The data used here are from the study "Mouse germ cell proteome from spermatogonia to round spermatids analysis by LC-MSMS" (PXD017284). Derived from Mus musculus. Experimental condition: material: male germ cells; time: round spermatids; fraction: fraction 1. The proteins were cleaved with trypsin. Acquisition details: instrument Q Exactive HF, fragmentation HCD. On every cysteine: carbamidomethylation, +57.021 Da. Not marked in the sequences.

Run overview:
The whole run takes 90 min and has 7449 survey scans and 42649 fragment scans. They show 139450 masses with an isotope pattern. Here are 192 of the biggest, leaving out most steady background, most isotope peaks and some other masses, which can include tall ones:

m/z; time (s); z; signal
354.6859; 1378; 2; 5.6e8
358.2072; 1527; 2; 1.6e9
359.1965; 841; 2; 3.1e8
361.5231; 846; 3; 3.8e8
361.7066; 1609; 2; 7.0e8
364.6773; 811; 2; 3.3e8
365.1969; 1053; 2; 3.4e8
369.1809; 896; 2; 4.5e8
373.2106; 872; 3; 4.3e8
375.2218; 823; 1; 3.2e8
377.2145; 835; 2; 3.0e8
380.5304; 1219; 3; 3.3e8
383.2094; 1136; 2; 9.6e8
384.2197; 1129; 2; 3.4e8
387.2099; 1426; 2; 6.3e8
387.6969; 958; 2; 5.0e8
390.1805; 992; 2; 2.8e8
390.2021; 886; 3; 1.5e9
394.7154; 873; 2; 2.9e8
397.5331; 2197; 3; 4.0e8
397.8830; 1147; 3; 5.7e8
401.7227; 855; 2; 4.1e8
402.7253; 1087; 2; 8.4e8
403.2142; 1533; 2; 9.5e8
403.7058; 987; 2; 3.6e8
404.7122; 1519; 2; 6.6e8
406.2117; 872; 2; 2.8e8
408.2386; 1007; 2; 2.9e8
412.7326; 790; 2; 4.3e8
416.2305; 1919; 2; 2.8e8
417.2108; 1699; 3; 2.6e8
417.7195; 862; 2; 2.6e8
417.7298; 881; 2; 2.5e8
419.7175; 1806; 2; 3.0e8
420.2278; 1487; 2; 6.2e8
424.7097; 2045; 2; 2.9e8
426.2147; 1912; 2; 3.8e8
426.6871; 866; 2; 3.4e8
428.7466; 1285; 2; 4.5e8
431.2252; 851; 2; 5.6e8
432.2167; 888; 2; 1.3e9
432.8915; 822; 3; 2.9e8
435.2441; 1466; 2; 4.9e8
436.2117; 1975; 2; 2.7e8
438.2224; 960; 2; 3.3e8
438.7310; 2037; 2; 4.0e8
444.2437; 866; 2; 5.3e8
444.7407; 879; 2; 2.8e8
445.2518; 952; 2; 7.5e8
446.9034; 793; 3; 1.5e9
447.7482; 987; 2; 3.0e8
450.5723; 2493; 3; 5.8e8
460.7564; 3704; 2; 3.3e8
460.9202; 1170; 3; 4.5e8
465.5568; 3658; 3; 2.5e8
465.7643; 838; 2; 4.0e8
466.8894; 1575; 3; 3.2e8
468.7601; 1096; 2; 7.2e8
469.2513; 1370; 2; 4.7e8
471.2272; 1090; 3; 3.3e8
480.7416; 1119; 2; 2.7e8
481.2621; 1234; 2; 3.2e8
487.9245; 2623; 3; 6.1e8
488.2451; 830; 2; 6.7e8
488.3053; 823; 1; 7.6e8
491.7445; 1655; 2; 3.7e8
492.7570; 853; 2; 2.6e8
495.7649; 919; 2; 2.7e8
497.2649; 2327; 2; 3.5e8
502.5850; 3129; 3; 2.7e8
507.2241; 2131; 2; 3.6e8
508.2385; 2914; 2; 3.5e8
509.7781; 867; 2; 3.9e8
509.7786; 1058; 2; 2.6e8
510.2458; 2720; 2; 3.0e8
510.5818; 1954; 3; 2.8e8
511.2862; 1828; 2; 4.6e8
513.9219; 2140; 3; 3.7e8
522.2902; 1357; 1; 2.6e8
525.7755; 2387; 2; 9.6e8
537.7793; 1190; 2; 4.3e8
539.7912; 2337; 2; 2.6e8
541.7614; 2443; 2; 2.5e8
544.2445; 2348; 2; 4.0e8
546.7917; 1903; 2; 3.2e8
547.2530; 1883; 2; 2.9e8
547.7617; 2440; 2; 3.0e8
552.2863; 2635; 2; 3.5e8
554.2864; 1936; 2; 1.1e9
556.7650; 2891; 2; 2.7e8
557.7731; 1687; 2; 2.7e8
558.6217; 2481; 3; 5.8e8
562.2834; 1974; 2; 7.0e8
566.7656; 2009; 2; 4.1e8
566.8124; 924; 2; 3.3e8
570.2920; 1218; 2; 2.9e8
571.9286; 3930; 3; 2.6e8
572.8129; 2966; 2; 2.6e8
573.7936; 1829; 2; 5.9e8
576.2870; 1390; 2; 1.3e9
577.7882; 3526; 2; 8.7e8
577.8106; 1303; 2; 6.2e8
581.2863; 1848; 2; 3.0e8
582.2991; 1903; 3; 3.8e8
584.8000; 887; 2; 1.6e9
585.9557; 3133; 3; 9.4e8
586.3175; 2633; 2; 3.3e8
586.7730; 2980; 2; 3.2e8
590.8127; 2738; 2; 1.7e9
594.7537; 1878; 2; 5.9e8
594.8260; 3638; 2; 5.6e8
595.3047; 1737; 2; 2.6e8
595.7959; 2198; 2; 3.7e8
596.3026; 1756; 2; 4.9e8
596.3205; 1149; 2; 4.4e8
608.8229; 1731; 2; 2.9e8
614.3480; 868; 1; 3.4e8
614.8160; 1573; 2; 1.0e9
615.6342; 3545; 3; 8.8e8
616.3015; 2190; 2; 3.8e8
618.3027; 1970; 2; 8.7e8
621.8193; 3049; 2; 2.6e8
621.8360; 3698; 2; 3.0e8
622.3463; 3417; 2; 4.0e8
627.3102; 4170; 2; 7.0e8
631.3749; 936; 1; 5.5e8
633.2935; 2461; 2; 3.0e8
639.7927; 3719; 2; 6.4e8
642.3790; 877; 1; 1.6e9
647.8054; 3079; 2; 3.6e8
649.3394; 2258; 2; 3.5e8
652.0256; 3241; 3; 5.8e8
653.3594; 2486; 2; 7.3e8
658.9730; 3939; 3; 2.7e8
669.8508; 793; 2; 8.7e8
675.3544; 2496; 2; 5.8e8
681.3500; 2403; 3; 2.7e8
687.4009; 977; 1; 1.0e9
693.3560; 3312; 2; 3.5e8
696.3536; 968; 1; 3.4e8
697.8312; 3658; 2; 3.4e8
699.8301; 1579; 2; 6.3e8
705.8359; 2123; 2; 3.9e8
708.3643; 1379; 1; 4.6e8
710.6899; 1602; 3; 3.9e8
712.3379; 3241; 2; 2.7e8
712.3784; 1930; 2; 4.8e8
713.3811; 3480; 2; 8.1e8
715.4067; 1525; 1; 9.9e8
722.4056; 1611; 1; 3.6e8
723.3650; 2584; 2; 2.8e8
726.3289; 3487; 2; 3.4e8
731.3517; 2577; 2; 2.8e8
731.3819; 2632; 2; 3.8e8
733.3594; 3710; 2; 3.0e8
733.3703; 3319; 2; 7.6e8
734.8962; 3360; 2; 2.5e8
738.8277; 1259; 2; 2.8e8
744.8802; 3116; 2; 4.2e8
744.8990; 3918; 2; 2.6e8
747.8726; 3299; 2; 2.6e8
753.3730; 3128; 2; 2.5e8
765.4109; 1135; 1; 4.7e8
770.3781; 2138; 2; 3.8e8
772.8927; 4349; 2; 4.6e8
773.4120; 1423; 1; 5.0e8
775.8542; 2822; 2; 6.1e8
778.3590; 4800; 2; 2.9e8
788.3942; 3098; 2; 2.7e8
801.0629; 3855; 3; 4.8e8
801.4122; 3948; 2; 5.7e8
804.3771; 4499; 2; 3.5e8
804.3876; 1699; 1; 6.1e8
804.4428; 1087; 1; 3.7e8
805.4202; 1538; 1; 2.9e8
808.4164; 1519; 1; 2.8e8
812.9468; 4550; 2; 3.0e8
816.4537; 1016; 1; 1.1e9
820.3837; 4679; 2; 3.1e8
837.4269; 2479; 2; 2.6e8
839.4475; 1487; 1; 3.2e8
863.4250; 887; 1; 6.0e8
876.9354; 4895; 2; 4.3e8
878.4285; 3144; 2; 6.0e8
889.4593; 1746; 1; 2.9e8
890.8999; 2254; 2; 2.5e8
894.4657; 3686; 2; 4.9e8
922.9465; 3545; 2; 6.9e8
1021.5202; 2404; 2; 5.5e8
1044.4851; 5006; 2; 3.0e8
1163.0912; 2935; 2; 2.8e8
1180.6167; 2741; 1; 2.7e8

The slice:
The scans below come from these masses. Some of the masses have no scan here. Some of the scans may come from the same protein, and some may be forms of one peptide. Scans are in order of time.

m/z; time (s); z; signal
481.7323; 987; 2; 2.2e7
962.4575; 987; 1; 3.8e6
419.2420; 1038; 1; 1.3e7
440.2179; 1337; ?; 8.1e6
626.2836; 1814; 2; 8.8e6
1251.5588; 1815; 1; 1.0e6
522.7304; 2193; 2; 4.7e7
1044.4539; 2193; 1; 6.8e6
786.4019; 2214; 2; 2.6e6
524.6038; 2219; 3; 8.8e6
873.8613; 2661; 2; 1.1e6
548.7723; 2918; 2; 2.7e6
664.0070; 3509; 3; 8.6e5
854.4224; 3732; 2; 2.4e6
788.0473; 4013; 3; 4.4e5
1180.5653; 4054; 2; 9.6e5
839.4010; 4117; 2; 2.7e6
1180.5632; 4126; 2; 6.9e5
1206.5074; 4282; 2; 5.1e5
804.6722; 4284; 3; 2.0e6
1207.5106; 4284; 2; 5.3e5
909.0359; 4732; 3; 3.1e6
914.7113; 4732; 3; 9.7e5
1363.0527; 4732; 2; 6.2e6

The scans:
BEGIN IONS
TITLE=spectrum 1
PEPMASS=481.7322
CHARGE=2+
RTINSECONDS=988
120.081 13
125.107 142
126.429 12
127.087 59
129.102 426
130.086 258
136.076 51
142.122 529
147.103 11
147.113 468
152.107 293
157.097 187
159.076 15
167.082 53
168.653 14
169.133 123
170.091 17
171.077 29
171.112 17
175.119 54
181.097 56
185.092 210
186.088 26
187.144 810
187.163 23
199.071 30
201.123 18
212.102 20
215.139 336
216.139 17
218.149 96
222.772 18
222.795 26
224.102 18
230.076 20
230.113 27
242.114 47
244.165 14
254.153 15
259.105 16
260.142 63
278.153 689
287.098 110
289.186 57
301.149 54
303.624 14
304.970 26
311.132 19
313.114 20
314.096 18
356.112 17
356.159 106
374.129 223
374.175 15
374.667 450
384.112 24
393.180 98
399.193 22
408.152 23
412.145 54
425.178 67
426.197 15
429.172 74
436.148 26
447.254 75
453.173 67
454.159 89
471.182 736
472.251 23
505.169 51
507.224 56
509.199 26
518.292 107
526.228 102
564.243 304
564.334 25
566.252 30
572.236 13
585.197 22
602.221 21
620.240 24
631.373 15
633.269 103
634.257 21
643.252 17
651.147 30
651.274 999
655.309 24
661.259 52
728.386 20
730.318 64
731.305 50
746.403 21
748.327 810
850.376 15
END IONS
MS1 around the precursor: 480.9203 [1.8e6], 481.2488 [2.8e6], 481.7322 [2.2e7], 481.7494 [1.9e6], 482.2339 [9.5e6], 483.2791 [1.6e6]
Best candidate: LTPSGNDMK
Chance of being right: 0.99
Also possible: none
Explained peaks: y1-H2O at 129.10, y1-NH3 at 130.09, y1 at 147.11, internal-PS-CO at 157.10, internal-PS-H2O at 167.08, internal-PS at 185.09, a2 at 187.14, b2 at 215.14, internal-PSG-H2O at 224.10, internal-ND at 230.08, internal-PSG at 242.11, internal-SGN at 259.11, y2-H2O at 260.14, y2 at 278.15, internal-GND at 287.10, internal-SGND at 374.13, y7^2 at 374.67, y3 at 393.18, internal-PSGND at 471.18, y4 at 507.22, y5 at 564.24, internal-PSGNDM at 602.22, y6-H2O at 633.27, y6 at 651.27, y7-H2O at 730.32, y7-NH3 at 731.31, y7 at 748.33

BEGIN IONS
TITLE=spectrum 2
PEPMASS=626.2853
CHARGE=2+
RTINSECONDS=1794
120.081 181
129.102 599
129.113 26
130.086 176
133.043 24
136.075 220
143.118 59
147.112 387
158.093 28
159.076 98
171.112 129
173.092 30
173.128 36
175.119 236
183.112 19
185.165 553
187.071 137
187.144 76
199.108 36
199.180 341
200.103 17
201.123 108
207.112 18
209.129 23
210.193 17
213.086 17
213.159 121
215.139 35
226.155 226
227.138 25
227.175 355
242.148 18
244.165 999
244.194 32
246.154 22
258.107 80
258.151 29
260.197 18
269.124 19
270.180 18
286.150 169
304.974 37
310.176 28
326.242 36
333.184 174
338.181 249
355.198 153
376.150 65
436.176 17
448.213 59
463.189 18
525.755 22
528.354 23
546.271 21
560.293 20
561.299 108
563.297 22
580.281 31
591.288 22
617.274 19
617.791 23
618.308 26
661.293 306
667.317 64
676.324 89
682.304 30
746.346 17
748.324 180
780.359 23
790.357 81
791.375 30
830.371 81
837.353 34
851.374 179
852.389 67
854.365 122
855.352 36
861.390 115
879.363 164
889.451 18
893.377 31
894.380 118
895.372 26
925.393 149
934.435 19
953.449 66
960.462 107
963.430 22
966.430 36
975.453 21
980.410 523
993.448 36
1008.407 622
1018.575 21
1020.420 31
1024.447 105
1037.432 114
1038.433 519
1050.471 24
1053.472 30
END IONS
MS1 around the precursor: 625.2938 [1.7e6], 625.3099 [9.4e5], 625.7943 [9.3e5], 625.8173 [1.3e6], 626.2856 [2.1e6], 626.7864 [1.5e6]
Best candidate: [Acetyl]-SRPYDSMEPK
Chance of being right: 0.99
Also possible: none
Explained peaks: y1-H2O at 129.10, imm. R at 129.11, y1-NH3 at 130.09, imm. Y at 136.08, y1 at 147.11, y2-H2O at 226.16, y2-NH3 at 227.14, y2 at 244.17, b2-NH3 at 269.12, b2 at 286.15, y3-H2O at 355.20, internal-PYD at 376.15, b4 at 546.27, b5 at 661.29, b6 at 748.32, a7 at 851.37, b7 at 879.36, y8 at 966.43, a8 at 980.41, b8 at 1008.41

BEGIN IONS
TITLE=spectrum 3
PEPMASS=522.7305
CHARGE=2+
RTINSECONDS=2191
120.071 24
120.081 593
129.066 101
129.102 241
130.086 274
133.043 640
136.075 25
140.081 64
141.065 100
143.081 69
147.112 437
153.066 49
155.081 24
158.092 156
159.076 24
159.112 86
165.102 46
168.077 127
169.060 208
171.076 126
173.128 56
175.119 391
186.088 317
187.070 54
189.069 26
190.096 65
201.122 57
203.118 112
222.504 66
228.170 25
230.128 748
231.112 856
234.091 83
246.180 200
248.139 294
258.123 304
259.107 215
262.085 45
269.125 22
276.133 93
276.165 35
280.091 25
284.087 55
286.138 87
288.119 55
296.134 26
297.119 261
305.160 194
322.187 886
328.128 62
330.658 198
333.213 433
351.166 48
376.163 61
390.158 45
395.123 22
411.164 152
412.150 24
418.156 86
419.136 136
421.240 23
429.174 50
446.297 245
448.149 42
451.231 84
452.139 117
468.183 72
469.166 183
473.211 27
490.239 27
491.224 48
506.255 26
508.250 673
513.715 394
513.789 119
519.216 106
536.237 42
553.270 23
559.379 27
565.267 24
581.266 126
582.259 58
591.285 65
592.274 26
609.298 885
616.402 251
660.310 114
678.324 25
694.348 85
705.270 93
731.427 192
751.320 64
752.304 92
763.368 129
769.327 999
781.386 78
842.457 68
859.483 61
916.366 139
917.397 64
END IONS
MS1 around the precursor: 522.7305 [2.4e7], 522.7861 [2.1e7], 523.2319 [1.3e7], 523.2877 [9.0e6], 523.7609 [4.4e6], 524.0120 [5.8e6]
Best candidate: QFCTGEFR
Chance of being right: 0.99
Also possible: none
Explained peaks: imm. F at 120.08, imm. C(cam) at 133.04, y1-NH3 at 158.09, y1 at 175.12, a2 at 248.14, b2-H2O at 258.12, b2-NH3 at 259.11, b2 at 276.13, internal-TGE at 288.12, y2-NH3 at 305.16, y2 at 322.19, y6-H2O^2 at 376.16, b3-H2O at 418.16, b3-NH3 at 419.14, internal-CTGE at 448.15, y3 at 451.23, y4-H2O at 490.24, y4-NH3 at 491.22, y4 at 508.25, y5-H2O at 591.29, y5-NH3 at 592.27, y5 at 609.30, b6-H2O at 705.27, y6-H2O at 751.32, y6-NH3 at 752.30, y6 at 769.33

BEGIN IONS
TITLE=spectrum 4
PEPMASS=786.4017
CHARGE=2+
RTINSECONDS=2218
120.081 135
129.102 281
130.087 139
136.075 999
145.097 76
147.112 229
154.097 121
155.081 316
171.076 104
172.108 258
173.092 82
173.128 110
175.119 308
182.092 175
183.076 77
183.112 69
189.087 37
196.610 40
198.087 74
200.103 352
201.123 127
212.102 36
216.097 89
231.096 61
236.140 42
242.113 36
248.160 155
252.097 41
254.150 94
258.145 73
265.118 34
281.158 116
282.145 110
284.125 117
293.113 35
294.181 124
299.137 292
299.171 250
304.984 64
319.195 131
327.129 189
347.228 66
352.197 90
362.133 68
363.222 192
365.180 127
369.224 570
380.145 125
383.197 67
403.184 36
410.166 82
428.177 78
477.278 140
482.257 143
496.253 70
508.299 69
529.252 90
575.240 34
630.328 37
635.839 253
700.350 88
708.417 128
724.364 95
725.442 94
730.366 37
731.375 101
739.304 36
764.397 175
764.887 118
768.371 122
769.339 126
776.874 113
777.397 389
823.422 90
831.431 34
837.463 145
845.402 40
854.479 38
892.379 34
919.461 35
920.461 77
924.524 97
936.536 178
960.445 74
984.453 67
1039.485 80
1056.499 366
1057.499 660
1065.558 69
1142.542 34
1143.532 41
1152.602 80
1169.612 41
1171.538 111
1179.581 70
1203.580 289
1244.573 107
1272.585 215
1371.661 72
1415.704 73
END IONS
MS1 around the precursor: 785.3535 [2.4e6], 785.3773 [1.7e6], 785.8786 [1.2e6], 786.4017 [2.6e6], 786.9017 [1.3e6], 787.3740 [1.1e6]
Best candidate: ATETSEVESLRPPR
Chance of being right: 0.99
Also possible: none
Explained peaks: a2 at 145.10, b2-H2O at 155.08, b2 at 173.09, y1 at 175.12, b3-H2O at 284.13, y3-NH3 at 352.20, y3 at 369.22, b4 at 403.18, y8^2 at 477.28, y4-NH3 at 508.30, y11^2 at 635.84, y6-NH3 at 708.42, y6 at 725.44, precursor-H2O^2 at 777.40, y7-NH3 at 837.46, y7 at 854.48, y9-NH3 at 1065.56, y10-NH3 at 1152.60, b11 at 1203.58

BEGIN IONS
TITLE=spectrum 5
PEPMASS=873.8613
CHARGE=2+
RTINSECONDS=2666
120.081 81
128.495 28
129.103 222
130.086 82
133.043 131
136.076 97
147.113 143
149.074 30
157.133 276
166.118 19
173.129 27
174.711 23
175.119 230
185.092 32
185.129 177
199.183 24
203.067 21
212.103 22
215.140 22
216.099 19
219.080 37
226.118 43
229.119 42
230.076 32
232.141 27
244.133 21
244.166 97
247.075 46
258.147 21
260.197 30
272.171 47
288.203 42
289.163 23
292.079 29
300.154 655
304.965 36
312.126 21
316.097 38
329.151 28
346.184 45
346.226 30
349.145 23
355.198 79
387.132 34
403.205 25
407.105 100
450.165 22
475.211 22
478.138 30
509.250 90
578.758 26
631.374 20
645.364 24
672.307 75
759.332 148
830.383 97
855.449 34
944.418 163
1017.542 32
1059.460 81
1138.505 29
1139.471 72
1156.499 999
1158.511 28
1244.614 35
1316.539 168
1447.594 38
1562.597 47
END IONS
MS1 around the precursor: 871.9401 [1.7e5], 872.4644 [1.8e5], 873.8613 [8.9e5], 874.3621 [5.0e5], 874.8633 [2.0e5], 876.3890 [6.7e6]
Best candidate: AIDMCPN[Deamidated]NASYYGNR
Chance of being right: 0.95
Also possible: none
Explained peaks: imm. C(cam) at 133.04, imm. Y at 136.08, a2 at 157.13, y1 at 175.12, b2 at 185.13, internal-DM-CO at 219.08, internal-ID at 229.12, internal-N[Deamidated]N at 230.08, internal-DM at 247.08, y2 at 289.16, internal-MC at 292.08, b3 at 300.15, y3-NH3 at 329.15, y3 at 346.18, internal-DMC at 407.11, y4 at 509.25, y10^2 at 578.76, y5 at 672.31, y6 at 759.33, y7 at 830.38, y8 at 944.42, y9 at 1059.46, y10-H2O at 1138.51, y10-NH3 at 1139.47, y10 at 1156.50, y11 at 1316.54, y12 at 1447.59, y13 at 1562.60

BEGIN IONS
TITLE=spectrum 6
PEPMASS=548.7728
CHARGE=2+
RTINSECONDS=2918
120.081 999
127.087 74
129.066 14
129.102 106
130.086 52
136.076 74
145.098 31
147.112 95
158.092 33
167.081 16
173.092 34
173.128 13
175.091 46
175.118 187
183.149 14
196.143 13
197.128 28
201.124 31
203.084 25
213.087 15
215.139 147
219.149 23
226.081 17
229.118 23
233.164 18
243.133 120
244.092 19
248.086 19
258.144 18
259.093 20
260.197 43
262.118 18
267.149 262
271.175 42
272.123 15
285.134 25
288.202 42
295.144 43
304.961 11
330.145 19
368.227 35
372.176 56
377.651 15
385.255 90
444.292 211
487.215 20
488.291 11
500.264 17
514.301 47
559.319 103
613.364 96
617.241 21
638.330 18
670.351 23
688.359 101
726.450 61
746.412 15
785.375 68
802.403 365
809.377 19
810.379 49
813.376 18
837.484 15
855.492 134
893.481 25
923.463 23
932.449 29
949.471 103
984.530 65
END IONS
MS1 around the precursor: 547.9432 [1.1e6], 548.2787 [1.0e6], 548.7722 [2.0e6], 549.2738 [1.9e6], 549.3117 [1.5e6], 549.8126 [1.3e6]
Best candidate: FFNEDGVIR
Chance of being right: 0.99
Also possible: none
Explained peaks: imm. F at 120.08, y1-NH3 at 158.09, y1 at 175.12, internal-NE-H2O at 226.08, internal-NE at 244.09, internal-FN at 262.12, a2 at 267.15, y2-NH3 at 271.18, internal-DGV at 272.12, y2 at 288.20, b2 at 295.14, y4 at 444.29, y5 at 559.32, y6-H2O at 670.35, y6 at 688.36, y7-NH3 at 785.38, y7 at 802.40, y8-NH3 at 932.45, y8 at 949.47

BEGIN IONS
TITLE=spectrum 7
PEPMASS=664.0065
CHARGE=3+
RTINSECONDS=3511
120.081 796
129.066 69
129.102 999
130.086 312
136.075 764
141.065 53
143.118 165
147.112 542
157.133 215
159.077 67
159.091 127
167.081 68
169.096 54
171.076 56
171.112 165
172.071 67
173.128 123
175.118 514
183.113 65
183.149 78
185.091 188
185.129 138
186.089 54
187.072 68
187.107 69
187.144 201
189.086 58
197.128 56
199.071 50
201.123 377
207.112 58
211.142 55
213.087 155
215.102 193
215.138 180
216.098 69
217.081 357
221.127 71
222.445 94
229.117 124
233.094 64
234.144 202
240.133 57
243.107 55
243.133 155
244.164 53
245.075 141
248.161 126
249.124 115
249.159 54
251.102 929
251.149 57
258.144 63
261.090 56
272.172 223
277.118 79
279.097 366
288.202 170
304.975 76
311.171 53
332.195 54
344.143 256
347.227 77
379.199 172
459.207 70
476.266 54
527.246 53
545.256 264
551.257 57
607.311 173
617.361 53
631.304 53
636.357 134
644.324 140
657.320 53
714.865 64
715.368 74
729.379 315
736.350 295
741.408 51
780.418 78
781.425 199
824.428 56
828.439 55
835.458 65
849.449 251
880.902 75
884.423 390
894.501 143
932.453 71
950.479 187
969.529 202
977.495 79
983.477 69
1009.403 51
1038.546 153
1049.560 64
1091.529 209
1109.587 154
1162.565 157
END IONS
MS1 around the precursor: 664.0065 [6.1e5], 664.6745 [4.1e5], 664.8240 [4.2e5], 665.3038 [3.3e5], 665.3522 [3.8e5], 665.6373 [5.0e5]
Best candidate: AIKN[Deamidated]DSVVAGGGAIEMELSK
Chance of being right: 0.85
Also possible: another sequence or form, probability 0.15
Explained peaks: y1-H2O at 129.10, y1-NH3 at 130.09, y1 at 147.11, a2 at 157.13, b2 at 185.13, y2 at 234.14, y3 at 347.23, y4 at 476.27, y5 at 607.31, y15-H2O^2 at 715.37, b7 at 729.38, y6 at 736.35, b8 at 828.44, y7 at 849.45, y9 at 977.50, y11 at 1091.53, y12 at 1162.57

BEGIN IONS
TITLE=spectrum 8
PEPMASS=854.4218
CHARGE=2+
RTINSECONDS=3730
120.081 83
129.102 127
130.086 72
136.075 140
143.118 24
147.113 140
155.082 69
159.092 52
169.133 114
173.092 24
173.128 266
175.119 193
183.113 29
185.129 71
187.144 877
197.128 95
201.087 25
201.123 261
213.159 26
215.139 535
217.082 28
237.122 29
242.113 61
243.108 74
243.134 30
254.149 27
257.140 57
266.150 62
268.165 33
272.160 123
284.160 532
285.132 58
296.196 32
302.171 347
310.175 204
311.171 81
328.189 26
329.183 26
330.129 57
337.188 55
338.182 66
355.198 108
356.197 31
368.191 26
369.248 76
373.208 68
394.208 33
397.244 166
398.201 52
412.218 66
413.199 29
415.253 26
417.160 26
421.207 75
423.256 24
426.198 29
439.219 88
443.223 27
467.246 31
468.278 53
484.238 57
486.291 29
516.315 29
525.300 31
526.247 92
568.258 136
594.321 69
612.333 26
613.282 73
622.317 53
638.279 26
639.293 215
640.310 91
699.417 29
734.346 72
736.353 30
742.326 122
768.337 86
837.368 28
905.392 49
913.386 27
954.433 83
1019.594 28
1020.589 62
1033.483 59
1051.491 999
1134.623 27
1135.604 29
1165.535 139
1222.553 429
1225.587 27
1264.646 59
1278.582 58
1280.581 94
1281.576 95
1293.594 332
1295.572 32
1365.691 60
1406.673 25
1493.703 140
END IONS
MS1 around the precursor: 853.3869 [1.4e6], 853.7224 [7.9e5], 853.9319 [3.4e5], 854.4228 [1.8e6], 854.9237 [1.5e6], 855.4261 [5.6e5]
Best candidate: TLSLAGNPVSEAEEYK
Chance of being right: 0.99
Also possible: none
Explained peaks: y1-H2O at 129.10, y1-NH3 at 130.09, imm. Y at 136.08, y1 at 147.11, internal-EA-CO at 173.09, internal-LS-CO at 173.13, internal-LS-H2O at 183.11, internal-LA at 185.13, a2 at 187.14, b2-H2O at 197.13, internal-EA at 201.09, internal-LS at 201.12, b2 at 215.14, internal-SE at 217.08, internal-AGN at 243.11, internal-SLA-H2O at 254.15, internal-SLA at 272.16, b3-H2O at 284.16, b3 at 302.17, y2 at 310.18, internal-NPV at 311.17, internal-SLAG at 329.18, internal-EAE at 330.13, internal-GNPV at 368.19, b4-H2O at 397.24, internal-NPVS at 398.20, internal-PVSE at 413.20, b4 at 415.25, internal-SEAE at 417.16, y3-H2O at 421.21, y3 at 439.22, b5-H2O at 468.28, internal-PVSEA at 484.24, b5 at 486.29, b6-H2O at 525.30, y9^2 at 526.25, y4 at 568.26, internal-PVSEAE at 613.28, y5 at 639.29, y6 at 768.34, y7-H2O at 837.37, y8 at 954.43, y9-H2O at 1033.48, y9 at 1051.49, y10 at 1165.54, y11 at 1222.55, y12 at 1293.59, y13 at 1406.67, y14 at 1493.70

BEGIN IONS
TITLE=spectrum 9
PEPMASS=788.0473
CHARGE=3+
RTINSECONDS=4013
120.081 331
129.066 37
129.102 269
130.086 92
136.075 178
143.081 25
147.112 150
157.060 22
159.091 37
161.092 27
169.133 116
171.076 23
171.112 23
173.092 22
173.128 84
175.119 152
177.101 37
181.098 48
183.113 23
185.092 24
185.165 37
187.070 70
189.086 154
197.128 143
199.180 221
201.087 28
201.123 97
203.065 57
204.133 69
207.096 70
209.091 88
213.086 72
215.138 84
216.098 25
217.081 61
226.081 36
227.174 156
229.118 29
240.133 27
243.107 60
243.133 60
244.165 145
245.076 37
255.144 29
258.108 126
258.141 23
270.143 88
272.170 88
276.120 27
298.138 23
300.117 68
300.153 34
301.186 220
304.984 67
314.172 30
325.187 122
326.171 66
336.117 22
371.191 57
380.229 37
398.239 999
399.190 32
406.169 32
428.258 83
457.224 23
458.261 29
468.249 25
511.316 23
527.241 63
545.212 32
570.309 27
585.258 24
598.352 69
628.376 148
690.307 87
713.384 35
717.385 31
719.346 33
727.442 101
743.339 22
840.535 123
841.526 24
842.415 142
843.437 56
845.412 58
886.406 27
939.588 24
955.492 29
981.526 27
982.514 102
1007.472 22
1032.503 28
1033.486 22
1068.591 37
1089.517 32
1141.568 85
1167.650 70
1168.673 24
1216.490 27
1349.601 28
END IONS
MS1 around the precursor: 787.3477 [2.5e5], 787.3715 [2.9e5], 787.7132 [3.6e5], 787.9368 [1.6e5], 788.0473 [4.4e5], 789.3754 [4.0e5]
Best candidate: SDPVQYNQSSLGEIEDSLPPGK picked at isotope +2
Chance of being right: 0.98
Also possible: none
Explained peaks: y1-H2O at 129.10, y1-NH3 at 130.09, imm. Y at 136.08, y1 at 147.11, b2 at 203.07, y2 at 204.13, b3 at 300.12, internal-LGE at 300.15, y3 at 301.19, internal-PVQ at 325.19, a4 at 371.19, y4-H2O at 380.23, y4 at 398.24, b4 at 399.19, internal-QYN at 406.17, y5 at 511.32, b5 at 527.24, y6 at 598.35, b6 at 690.31, y7 at 713.38, y8 at 842.42, y9 at 955.49, y11 at 1141.57

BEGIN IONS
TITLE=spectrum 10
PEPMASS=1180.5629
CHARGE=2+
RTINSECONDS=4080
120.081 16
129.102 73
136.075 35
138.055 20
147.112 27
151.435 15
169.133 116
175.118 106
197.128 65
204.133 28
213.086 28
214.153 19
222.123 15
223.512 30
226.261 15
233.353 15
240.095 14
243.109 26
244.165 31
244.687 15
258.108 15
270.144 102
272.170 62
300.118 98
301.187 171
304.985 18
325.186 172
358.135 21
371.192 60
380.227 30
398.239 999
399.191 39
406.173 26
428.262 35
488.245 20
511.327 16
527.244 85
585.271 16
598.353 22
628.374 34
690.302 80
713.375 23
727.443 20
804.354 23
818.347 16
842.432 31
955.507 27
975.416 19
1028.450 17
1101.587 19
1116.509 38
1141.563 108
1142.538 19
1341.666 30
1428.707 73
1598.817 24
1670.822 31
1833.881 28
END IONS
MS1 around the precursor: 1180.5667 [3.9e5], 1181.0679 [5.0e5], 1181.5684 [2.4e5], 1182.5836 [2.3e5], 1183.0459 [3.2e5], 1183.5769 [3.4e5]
Best candidate: SDPVQYNQSSLGEIEDSLPPGK
Chance of being right: 0.99
Also possible: none
Explained peaks: y1-H2O at 129.10, imm. Y at 136.08, y1 at 147.11, internal-PV-CO at 169.13, internal-PV at 197.13, y2 at 204.13, internal-DP at 213.09, internal-NQ at 243.11, b3 at 300.12, y3 at 301.19, internal-PVQ at 325.19, a4 at 371.19, y4-H2O at 380.23, y4 at 398.24, b4 at 399.19, internal-QYN at 406.17, internal-PVQY at 488.25, y5 at 511.33, b5 at 527.24, y6 at 598.35, b6 at 690.30, y7 at 713.38, b7 at 804.35, y8 at 842.43, y9 at 955.51, y11 at 1141.56, y13 at 1341.67, y14 at 1428.71, y16 at 1670.82, y17 at 1833.88

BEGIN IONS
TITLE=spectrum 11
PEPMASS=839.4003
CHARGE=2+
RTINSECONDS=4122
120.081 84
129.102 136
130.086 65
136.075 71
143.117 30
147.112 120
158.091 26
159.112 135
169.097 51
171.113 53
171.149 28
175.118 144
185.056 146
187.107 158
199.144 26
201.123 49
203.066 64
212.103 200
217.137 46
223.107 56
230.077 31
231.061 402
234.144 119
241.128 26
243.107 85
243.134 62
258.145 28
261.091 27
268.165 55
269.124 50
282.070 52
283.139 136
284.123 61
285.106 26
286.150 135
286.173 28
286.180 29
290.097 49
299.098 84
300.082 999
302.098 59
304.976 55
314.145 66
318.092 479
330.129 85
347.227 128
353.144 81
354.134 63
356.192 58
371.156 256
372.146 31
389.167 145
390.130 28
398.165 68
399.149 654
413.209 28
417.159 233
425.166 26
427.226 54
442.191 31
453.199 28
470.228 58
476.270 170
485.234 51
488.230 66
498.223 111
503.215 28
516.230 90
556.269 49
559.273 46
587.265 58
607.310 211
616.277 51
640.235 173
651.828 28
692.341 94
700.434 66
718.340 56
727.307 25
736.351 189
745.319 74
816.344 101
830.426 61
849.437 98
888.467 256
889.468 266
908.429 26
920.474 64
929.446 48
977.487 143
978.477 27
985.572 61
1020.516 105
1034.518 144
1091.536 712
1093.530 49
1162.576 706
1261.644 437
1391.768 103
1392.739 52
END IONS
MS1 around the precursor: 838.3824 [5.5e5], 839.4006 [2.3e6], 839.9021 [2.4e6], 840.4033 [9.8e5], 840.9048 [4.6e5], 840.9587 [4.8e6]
Relative to scan 7, the neutral mass is about 312.21 Da lighter. Shared peaks include scan 7's y3, y4, y5, y6, y7, y9, y11 and y12. Moved by the same mass: scan 7's b7 to 417.16 (b4 here), b8 to 516.23 (b5 here).
Best candidate: N[Deamidated]DSVVAGGGAIEMELSK
Chance of being right: 0.99
Also possible: none
Explained peaks: y1-H2O at 129.10, y1-NH3 at 130.09, internal-VA-CO at 143.12, y1 at 147.11, internal-SV-CO at 159.11, internal-SV-H2O at 169.10, internal-VA at 171.11, internal-VV-CO at 171.15, internal-SV at 187.11, internal-VV at 199.14, internal-LS at 201.12, a2 at 203.07, b2 at 231.06, y2 at 234.14, internal-AGGG at 243.11, internal-IE at 243.13, internal-EM at 261.09, internal-SVV-H2O at 268.17, internal-SVV at 286.17, a3 at 290.10, b3-H2O at 300.08, b3 at 318.09, y3 at 347.23, a4 at 389.17, internal-EME at 390.13, b4-H2O at 399.15, b4 at 417.16, y4 at 476.27, a5 at 488.23, b5-H2O at 498.22, internal-IEME at 503.22, b5 at 516.23, a6 at 559.27, b6 at 587.27, y5 at 607.31, y6-H2O at 718.34, y6 at 736.35, y7 at 849.44, y8 at 920.47, y9 at 977.49, y10 at 1034.52, y11 at 1091.54, y12 at 1162.58, y13 at 1261.64

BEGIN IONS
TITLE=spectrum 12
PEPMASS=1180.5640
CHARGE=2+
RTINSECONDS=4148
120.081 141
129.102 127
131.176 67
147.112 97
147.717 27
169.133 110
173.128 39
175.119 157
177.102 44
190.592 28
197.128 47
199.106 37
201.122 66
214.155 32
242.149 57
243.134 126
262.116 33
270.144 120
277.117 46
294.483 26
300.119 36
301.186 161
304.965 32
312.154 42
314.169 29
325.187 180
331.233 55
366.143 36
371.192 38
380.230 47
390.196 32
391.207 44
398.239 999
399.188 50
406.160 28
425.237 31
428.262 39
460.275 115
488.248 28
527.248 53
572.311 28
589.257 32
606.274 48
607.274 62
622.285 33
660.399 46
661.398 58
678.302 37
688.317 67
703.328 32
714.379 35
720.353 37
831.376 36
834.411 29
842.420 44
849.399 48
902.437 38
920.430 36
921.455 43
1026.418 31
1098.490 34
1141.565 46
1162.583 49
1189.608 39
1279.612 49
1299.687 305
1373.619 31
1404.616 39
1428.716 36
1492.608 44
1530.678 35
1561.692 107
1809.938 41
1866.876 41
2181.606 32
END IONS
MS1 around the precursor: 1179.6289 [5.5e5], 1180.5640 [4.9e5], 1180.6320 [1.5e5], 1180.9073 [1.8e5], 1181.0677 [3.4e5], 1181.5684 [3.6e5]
Same precursor as scan 10. Shared peaks include that scan's b4, b5, y1, y3, y4, y8, y11 and y14.
Best candidate: SDPVQYNQSSLGEIEDSLPPGK
Chance of being right: 0.90
Also possible: none
Explained peaks: y1-H2O at 129.10, y1 at 147.11, b3 at 300.12, y3 at 301.19, internal-DPV at 312.15, internal-PVQ at 325.19, a4 at 371.19, y4-H2O at 380.23, y4 at 398.24, b4 at 399.19, internal-PVQY at 488.25, b5 at 527.25, y8 at 842.42, y11 at 1141.57, y14 at 1428.72

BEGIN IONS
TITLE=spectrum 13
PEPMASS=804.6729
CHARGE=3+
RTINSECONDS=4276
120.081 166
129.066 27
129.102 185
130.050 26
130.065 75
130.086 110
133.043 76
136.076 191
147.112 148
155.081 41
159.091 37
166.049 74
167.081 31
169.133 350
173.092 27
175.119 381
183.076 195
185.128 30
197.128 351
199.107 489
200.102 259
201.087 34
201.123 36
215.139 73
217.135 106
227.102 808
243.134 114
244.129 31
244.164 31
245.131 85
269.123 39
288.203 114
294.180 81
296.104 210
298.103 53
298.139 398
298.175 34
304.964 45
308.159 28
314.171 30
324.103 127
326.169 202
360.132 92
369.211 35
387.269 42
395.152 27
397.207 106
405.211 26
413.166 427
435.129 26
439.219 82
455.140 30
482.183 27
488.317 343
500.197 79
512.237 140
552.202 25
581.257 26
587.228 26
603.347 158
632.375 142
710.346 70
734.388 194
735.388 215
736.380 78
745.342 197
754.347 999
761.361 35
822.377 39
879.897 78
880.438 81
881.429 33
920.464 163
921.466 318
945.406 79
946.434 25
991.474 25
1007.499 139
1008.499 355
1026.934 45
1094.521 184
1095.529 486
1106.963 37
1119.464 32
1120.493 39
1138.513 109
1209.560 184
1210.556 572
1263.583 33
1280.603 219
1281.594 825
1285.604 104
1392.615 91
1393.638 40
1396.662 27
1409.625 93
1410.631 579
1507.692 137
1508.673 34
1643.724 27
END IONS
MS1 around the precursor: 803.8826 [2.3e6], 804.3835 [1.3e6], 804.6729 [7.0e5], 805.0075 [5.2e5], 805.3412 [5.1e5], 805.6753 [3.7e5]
Best candidate: AQCYMDTEQFEEAVRDYEK
Chance of being right: 0.90
Also possible: none
Explained peaks: imm. F at 120.08, y1-H2O at 129.10, y1-NH3 at 130.09, imm. C(cam) at 133.04, imm. Y at 136.08, y1 at 147.11, b2-NH3 at 183.08, b2 at 200.10, b3 at 360.13, y6^2 at 405.21, y3 at 439.22, y5 at 710.35, y13^2 at 822.38, y14^2 at 879.90, y7 at 880.44, y15^2 at 945.41, y8-H2O at 991.47, y16^2 at 1026.93, y17^2 at 1106.96, y10 at 1285.60, y11-NH3 at 1396.66, y13 at 1643.72

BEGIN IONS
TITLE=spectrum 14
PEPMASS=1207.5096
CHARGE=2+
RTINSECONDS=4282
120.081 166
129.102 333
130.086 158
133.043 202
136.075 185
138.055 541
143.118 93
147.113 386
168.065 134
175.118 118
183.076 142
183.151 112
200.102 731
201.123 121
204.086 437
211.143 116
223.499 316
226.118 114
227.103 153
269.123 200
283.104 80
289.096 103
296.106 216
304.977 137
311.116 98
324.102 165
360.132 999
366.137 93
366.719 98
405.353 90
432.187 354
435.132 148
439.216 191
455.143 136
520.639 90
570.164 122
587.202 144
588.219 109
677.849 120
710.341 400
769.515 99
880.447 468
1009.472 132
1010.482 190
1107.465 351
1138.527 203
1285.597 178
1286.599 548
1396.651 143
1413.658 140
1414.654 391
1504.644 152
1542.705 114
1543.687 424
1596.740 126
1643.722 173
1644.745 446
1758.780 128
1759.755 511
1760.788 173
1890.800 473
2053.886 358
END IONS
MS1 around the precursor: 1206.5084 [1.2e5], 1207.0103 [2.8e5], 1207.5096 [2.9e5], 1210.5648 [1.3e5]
Best candidate: AQCYMDTEQ[Deamidated]FEEAVRDYEK picked at isotope +1
Chance of being right: 0.65
Also possible: AQCYMDTEQFEEAVRDYEK picked at isotope +2, probability 0.25
The extra dalton could be deamidation or an isotope peak.
Explained peaks for the leading candidate: imm. F at 120.08, y1-H2O at 129.10, y1-NH3 at 130.09, imm. C(cam) at 133.04, imm. Y at 136.08, y1 at 147.11, b2-NH3 at 183.08, b2 at 200.10, internal-QC at 289.10, internal-CY-CO at 296.11, internal-CY at 324.10, b3 at 360.13, y3 at 439.22, internal-CYM at 455.14, internal-CYMD at 570.16, y5 at 710.34, y7 at 880.45, y17^2 at 1107.47, y9 at 1138.53, y10 at 1285.60, y10+i at 1286.60, y11-H2O at 1396.65, y11 at 1414.65, y12 at 1543.69, y13 at 1644.75, y14 at 1759.76, y15 at 1890.80, y16 at 2053.89

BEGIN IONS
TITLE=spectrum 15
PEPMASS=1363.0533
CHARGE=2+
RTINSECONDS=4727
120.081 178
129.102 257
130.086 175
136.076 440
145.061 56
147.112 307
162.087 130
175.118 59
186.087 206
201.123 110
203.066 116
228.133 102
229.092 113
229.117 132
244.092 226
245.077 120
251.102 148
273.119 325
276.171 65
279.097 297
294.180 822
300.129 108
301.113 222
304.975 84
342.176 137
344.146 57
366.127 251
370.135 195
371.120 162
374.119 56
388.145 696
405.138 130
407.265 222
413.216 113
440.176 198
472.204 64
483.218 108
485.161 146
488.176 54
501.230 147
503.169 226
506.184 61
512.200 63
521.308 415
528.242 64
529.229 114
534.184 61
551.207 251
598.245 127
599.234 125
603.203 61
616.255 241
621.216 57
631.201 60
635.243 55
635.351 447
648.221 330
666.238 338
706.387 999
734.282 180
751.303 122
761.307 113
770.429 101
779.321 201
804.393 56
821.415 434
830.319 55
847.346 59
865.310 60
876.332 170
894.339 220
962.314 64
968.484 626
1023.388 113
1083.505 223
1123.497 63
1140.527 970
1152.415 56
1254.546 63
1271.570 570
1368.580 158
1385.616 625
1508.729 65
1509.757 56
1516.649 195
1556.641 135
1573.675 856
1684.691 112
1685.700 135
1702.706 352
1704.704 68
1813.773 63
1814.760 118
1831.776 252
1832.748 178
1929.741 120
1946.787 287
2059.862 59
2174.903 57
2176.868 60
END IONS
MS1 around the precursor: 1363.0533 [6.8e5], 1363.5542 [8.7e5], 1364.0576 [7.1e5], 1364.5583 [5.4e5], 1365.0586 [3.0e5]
Best candidate: YDSGQDLDEEGMNMGDFDANNIFK
Chance of being right: 0.99
Also possible: none
Explained peaks: imm. F at 120.08, y1-H2O at 129.10, y1-NH3 at 130.09, imm. Y at 136.08, internal-SG at 145.06, y1 at 147.11, internal-GQ at 186.09, internal-DL-CO at 201.12, internal-DS at 203.07, internal-NI at 228.13, internal-NN at 229.09, internal-DL at 229.12, internal-QD at 244.09, internal-DE at 245.08, a2 at 251.10, internal-SGQ at 273.12, y2-H2O at 276.17, b2 at 279.10, y2 at 294.18, internal-ANN at 300.13, internal-GQD at 301.11, internal-NNI at 342.18, internal-DLD at 344.15, b3 at 366.13, internal-DEE at 374.12, internal-DSGQ at 388.15, b4-H2O at 405.14, y3 at 407.27, internal-ANNI at 413.22, internal-QDLD at 472.20, y4 at 521.31, b5-NH3 at 534.18, b5 at 551.21, y5 at 635.35, b6-H2O at 648.22, b6 at 666.24, y6 at 706.39, b7-H2O at 761.31, b7 at 779.32, y7-NH3 at 804.39, y7 at 821.42, b8-H2O at 876.33, b8 at 894.34, y8 at 968.48, b9 at 1023.39, y9 at 1083.51, y10-NH3 at 1123.50, y10 at 1140.53, b10 at 1152.42, y11-NH3 at 1254.55, y11 at 1271.57, y12-NH3 at 1368.58, y12 at 1385.62, y13 at 1516.65, y14-NH3 at 1556.64, y14 at 1573.68, y15-H2O at 1684.69, y15-NH3 at 1685.70, y15 at 1702.71, y16-H2O at 1813.77, y16 at 1831.78, y17-NH3 at 1929.74, y17 at 1946.79, y18 at 2059.86, y19 at 2174.90

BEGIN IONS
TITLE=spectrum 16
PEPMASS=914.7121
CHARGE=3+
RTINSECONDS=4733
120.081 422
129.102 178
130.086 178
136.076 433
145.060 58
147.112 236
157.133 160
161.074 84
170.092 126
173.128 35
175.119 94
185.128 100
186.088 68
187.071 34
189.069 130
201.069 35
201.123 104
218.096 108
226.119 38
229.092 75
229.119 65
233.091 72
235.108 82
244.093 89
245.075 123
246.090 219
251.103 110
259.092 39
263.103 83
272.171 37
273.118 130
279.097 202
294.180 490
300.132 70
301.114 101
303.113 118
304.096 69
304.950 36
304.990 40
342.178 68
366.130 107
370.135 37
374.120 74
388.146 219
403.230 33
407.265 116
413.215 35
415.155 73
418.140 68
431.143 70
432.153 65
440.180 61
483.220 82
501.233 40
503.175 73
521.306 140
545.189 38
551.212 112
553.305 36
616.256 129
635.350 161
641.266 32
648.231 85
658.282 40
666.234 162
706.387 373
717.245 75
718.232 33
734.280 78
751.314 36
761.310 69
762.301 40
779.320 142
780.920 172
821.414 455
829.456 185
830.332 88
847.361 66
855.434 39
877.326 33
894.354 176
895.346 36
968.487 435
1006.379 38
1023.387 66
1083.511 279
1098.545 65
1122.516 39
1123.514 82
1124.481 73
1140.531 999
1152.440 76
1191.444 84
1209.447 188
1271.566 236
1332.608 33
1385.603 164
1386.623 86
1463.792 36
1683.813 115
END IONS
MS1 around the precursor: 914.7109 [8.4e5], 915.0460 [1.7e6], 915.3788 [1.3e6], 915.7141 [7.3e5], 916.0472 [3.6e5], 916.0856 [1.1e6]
Best candidate: YDSGQDLDEEGM[Oxidation]NMGDFDANNIFK picked at isotope +1
Chance of being right: 0.90
Also possible: none
Explained peaks: imm. F at 120.08, y1-H2O at 129.10, y1-NH3 at 130.09, imm. Y at 136.08, internal-SG at 145.06, y1 at 147.11, internal-MG-CO at 161.07, internal-GQ at 186.09, internal-EG at 187.07, internal-MG at 189.07, internal-DL-CO at 201.12, internal-NM-CO at 218.10, internal-NN at 229.09, internal-DL at 229.12, internal-DF-CO at 235.11, internal-QD at 244.09, internal-DE at 245.08, internal-NM at 246.09, a2 at 251.10, internal-EE at 259.09, internal-DF at 263.10, internal-SGQ at 273.12, b2 at 279.10, y2 at 294.18, internal-ANN at 300.13, internal-GQD at 301.11, internal-NMG at 303.11, internal-MGD at 304.10, internal-NNI at 342.18, b3 at 366.13, internal-DEE at 374.12, internal-DSGQ at 388.15, y3 at 407.27, internal-ANNI at 413.22, internal-DANN at 415.16, internal-NMGD at 418.14, internal-DEEG at 431.14, y4 at 521.31, b5 at 551.21, y5 at 635.35, b6-H2O at 648.23, b6 at 666.23, y6 at 706.39, b7-H2O at 761.31, b7-NH3 at 762.30, b7 at 779.32, y7 at 821.41, b8-NH3 at 877.33, b8 at 894.35, y8 at 968.49, b9 at 1023.39, y9 at 1083.51, y10-H2O at 1122.52, y10-NH3 at 1123.51, y10 at 1140.53, b10 at 1152.44, b11-H2O at 1191.44, b11 at 1209.45, y11 at 1271.57, y12 at 1385.60

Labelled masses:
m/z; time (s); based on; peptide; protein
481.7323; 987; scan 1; LTPSGNDMK; Vps13a
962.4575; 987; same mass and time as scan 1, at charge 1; LTPSGNDMK; Vps13a
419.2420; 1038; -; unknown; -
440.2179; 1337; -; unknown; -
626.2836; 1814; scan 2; [Acetyl]-SRPYDSMEPK; Drc3
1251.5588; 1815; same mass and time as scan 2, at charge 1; [Acetyl]-SRPYDSMEPK; Drc3
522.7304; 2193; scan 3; QFCTGEFR; Ppih
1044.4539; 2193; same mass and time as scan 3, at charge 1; QFCTGEFR; Ppih
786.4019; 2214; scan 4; ATETSEVESLRPPR; Vps13a
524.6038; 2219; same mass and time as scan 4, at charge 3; ATETSEVESLRPPR; Vps13a
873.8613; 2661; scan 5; AIDMCPN[Deamidated]NASYYGNR; Dnajc7
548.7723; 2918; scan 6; FFNEDGVIR; Vps13a
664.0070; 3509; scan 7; AIKN[Deamidated]DSVVAGGGAIEMELSK; Cct7
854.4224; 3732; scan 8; TLSLAGNPVSEAEEYK; Drc3
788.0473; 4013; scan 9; SDPVQYNQSSLGEIEDSLPPGK picked at isotope +2; Vps13a
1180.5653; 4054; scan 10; SDPVQYNQSSLGEIEDSLPPGK; Vps13a
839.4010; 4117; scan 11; N[Deamidated]DSVVAGGGAIEMELSK; Cct7
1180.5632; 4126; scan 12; SDPVQYNQSSLGEIEDSLPPGK; Vps13a
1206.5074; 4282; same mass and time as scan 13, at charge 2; AQCYMDTEQFEEAVRDYEK; Dnajc7
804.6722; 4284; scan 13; AQCYMDTEQFEEAVRDYEK; Dnajc7
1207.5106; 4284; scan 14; AQCYMDTEQ[Deamidated]FEEAVRDYEK picked at isotope +1 (uncertain); Dnajc7
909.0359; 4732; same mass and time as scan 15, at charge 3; YDSGQDLDEEGMNMGDFDANNIFK; Dnajc7
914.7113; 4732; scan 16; YDSGQDLDEEGM[Oxidation]NMGDFDANNIFK picked at isotope +1; Dnajc7
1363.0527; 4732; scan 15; YDSGQDLDEEGMNMGDFDANNIFK; Dnajc7

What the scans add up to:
- Scans 1, 4, 6, 9, 10 and 12: 4 peptides of Intermembrane lipid transfer protein VPS13A (Vps13a, Q5H8C4). These scans cover residues 2415-2436, 2597-2605 and 3019-3041 of its 3166 residues.
- Scans 2 and 8: 2 peptides of Dynein regulatory complex subunit 3 (Drc3, Q9D5E4). These scans cover residues 2-11 and 160-175 of its 523 residues.
- Scans 5, 13, 14, 15 and 16: 3 peptides of DnaJ homolog subfamily C member 7 (Dnajc7, Q9QYI3). These scans cover residues 54-68, 335-353 and 447-470 of its 494 residues.
- Scans 7 and 11: 2 peptides of T-complex protein 1 subunit eta (Cct7, P80313). These scans cover residues 399-418 of its 544 residues.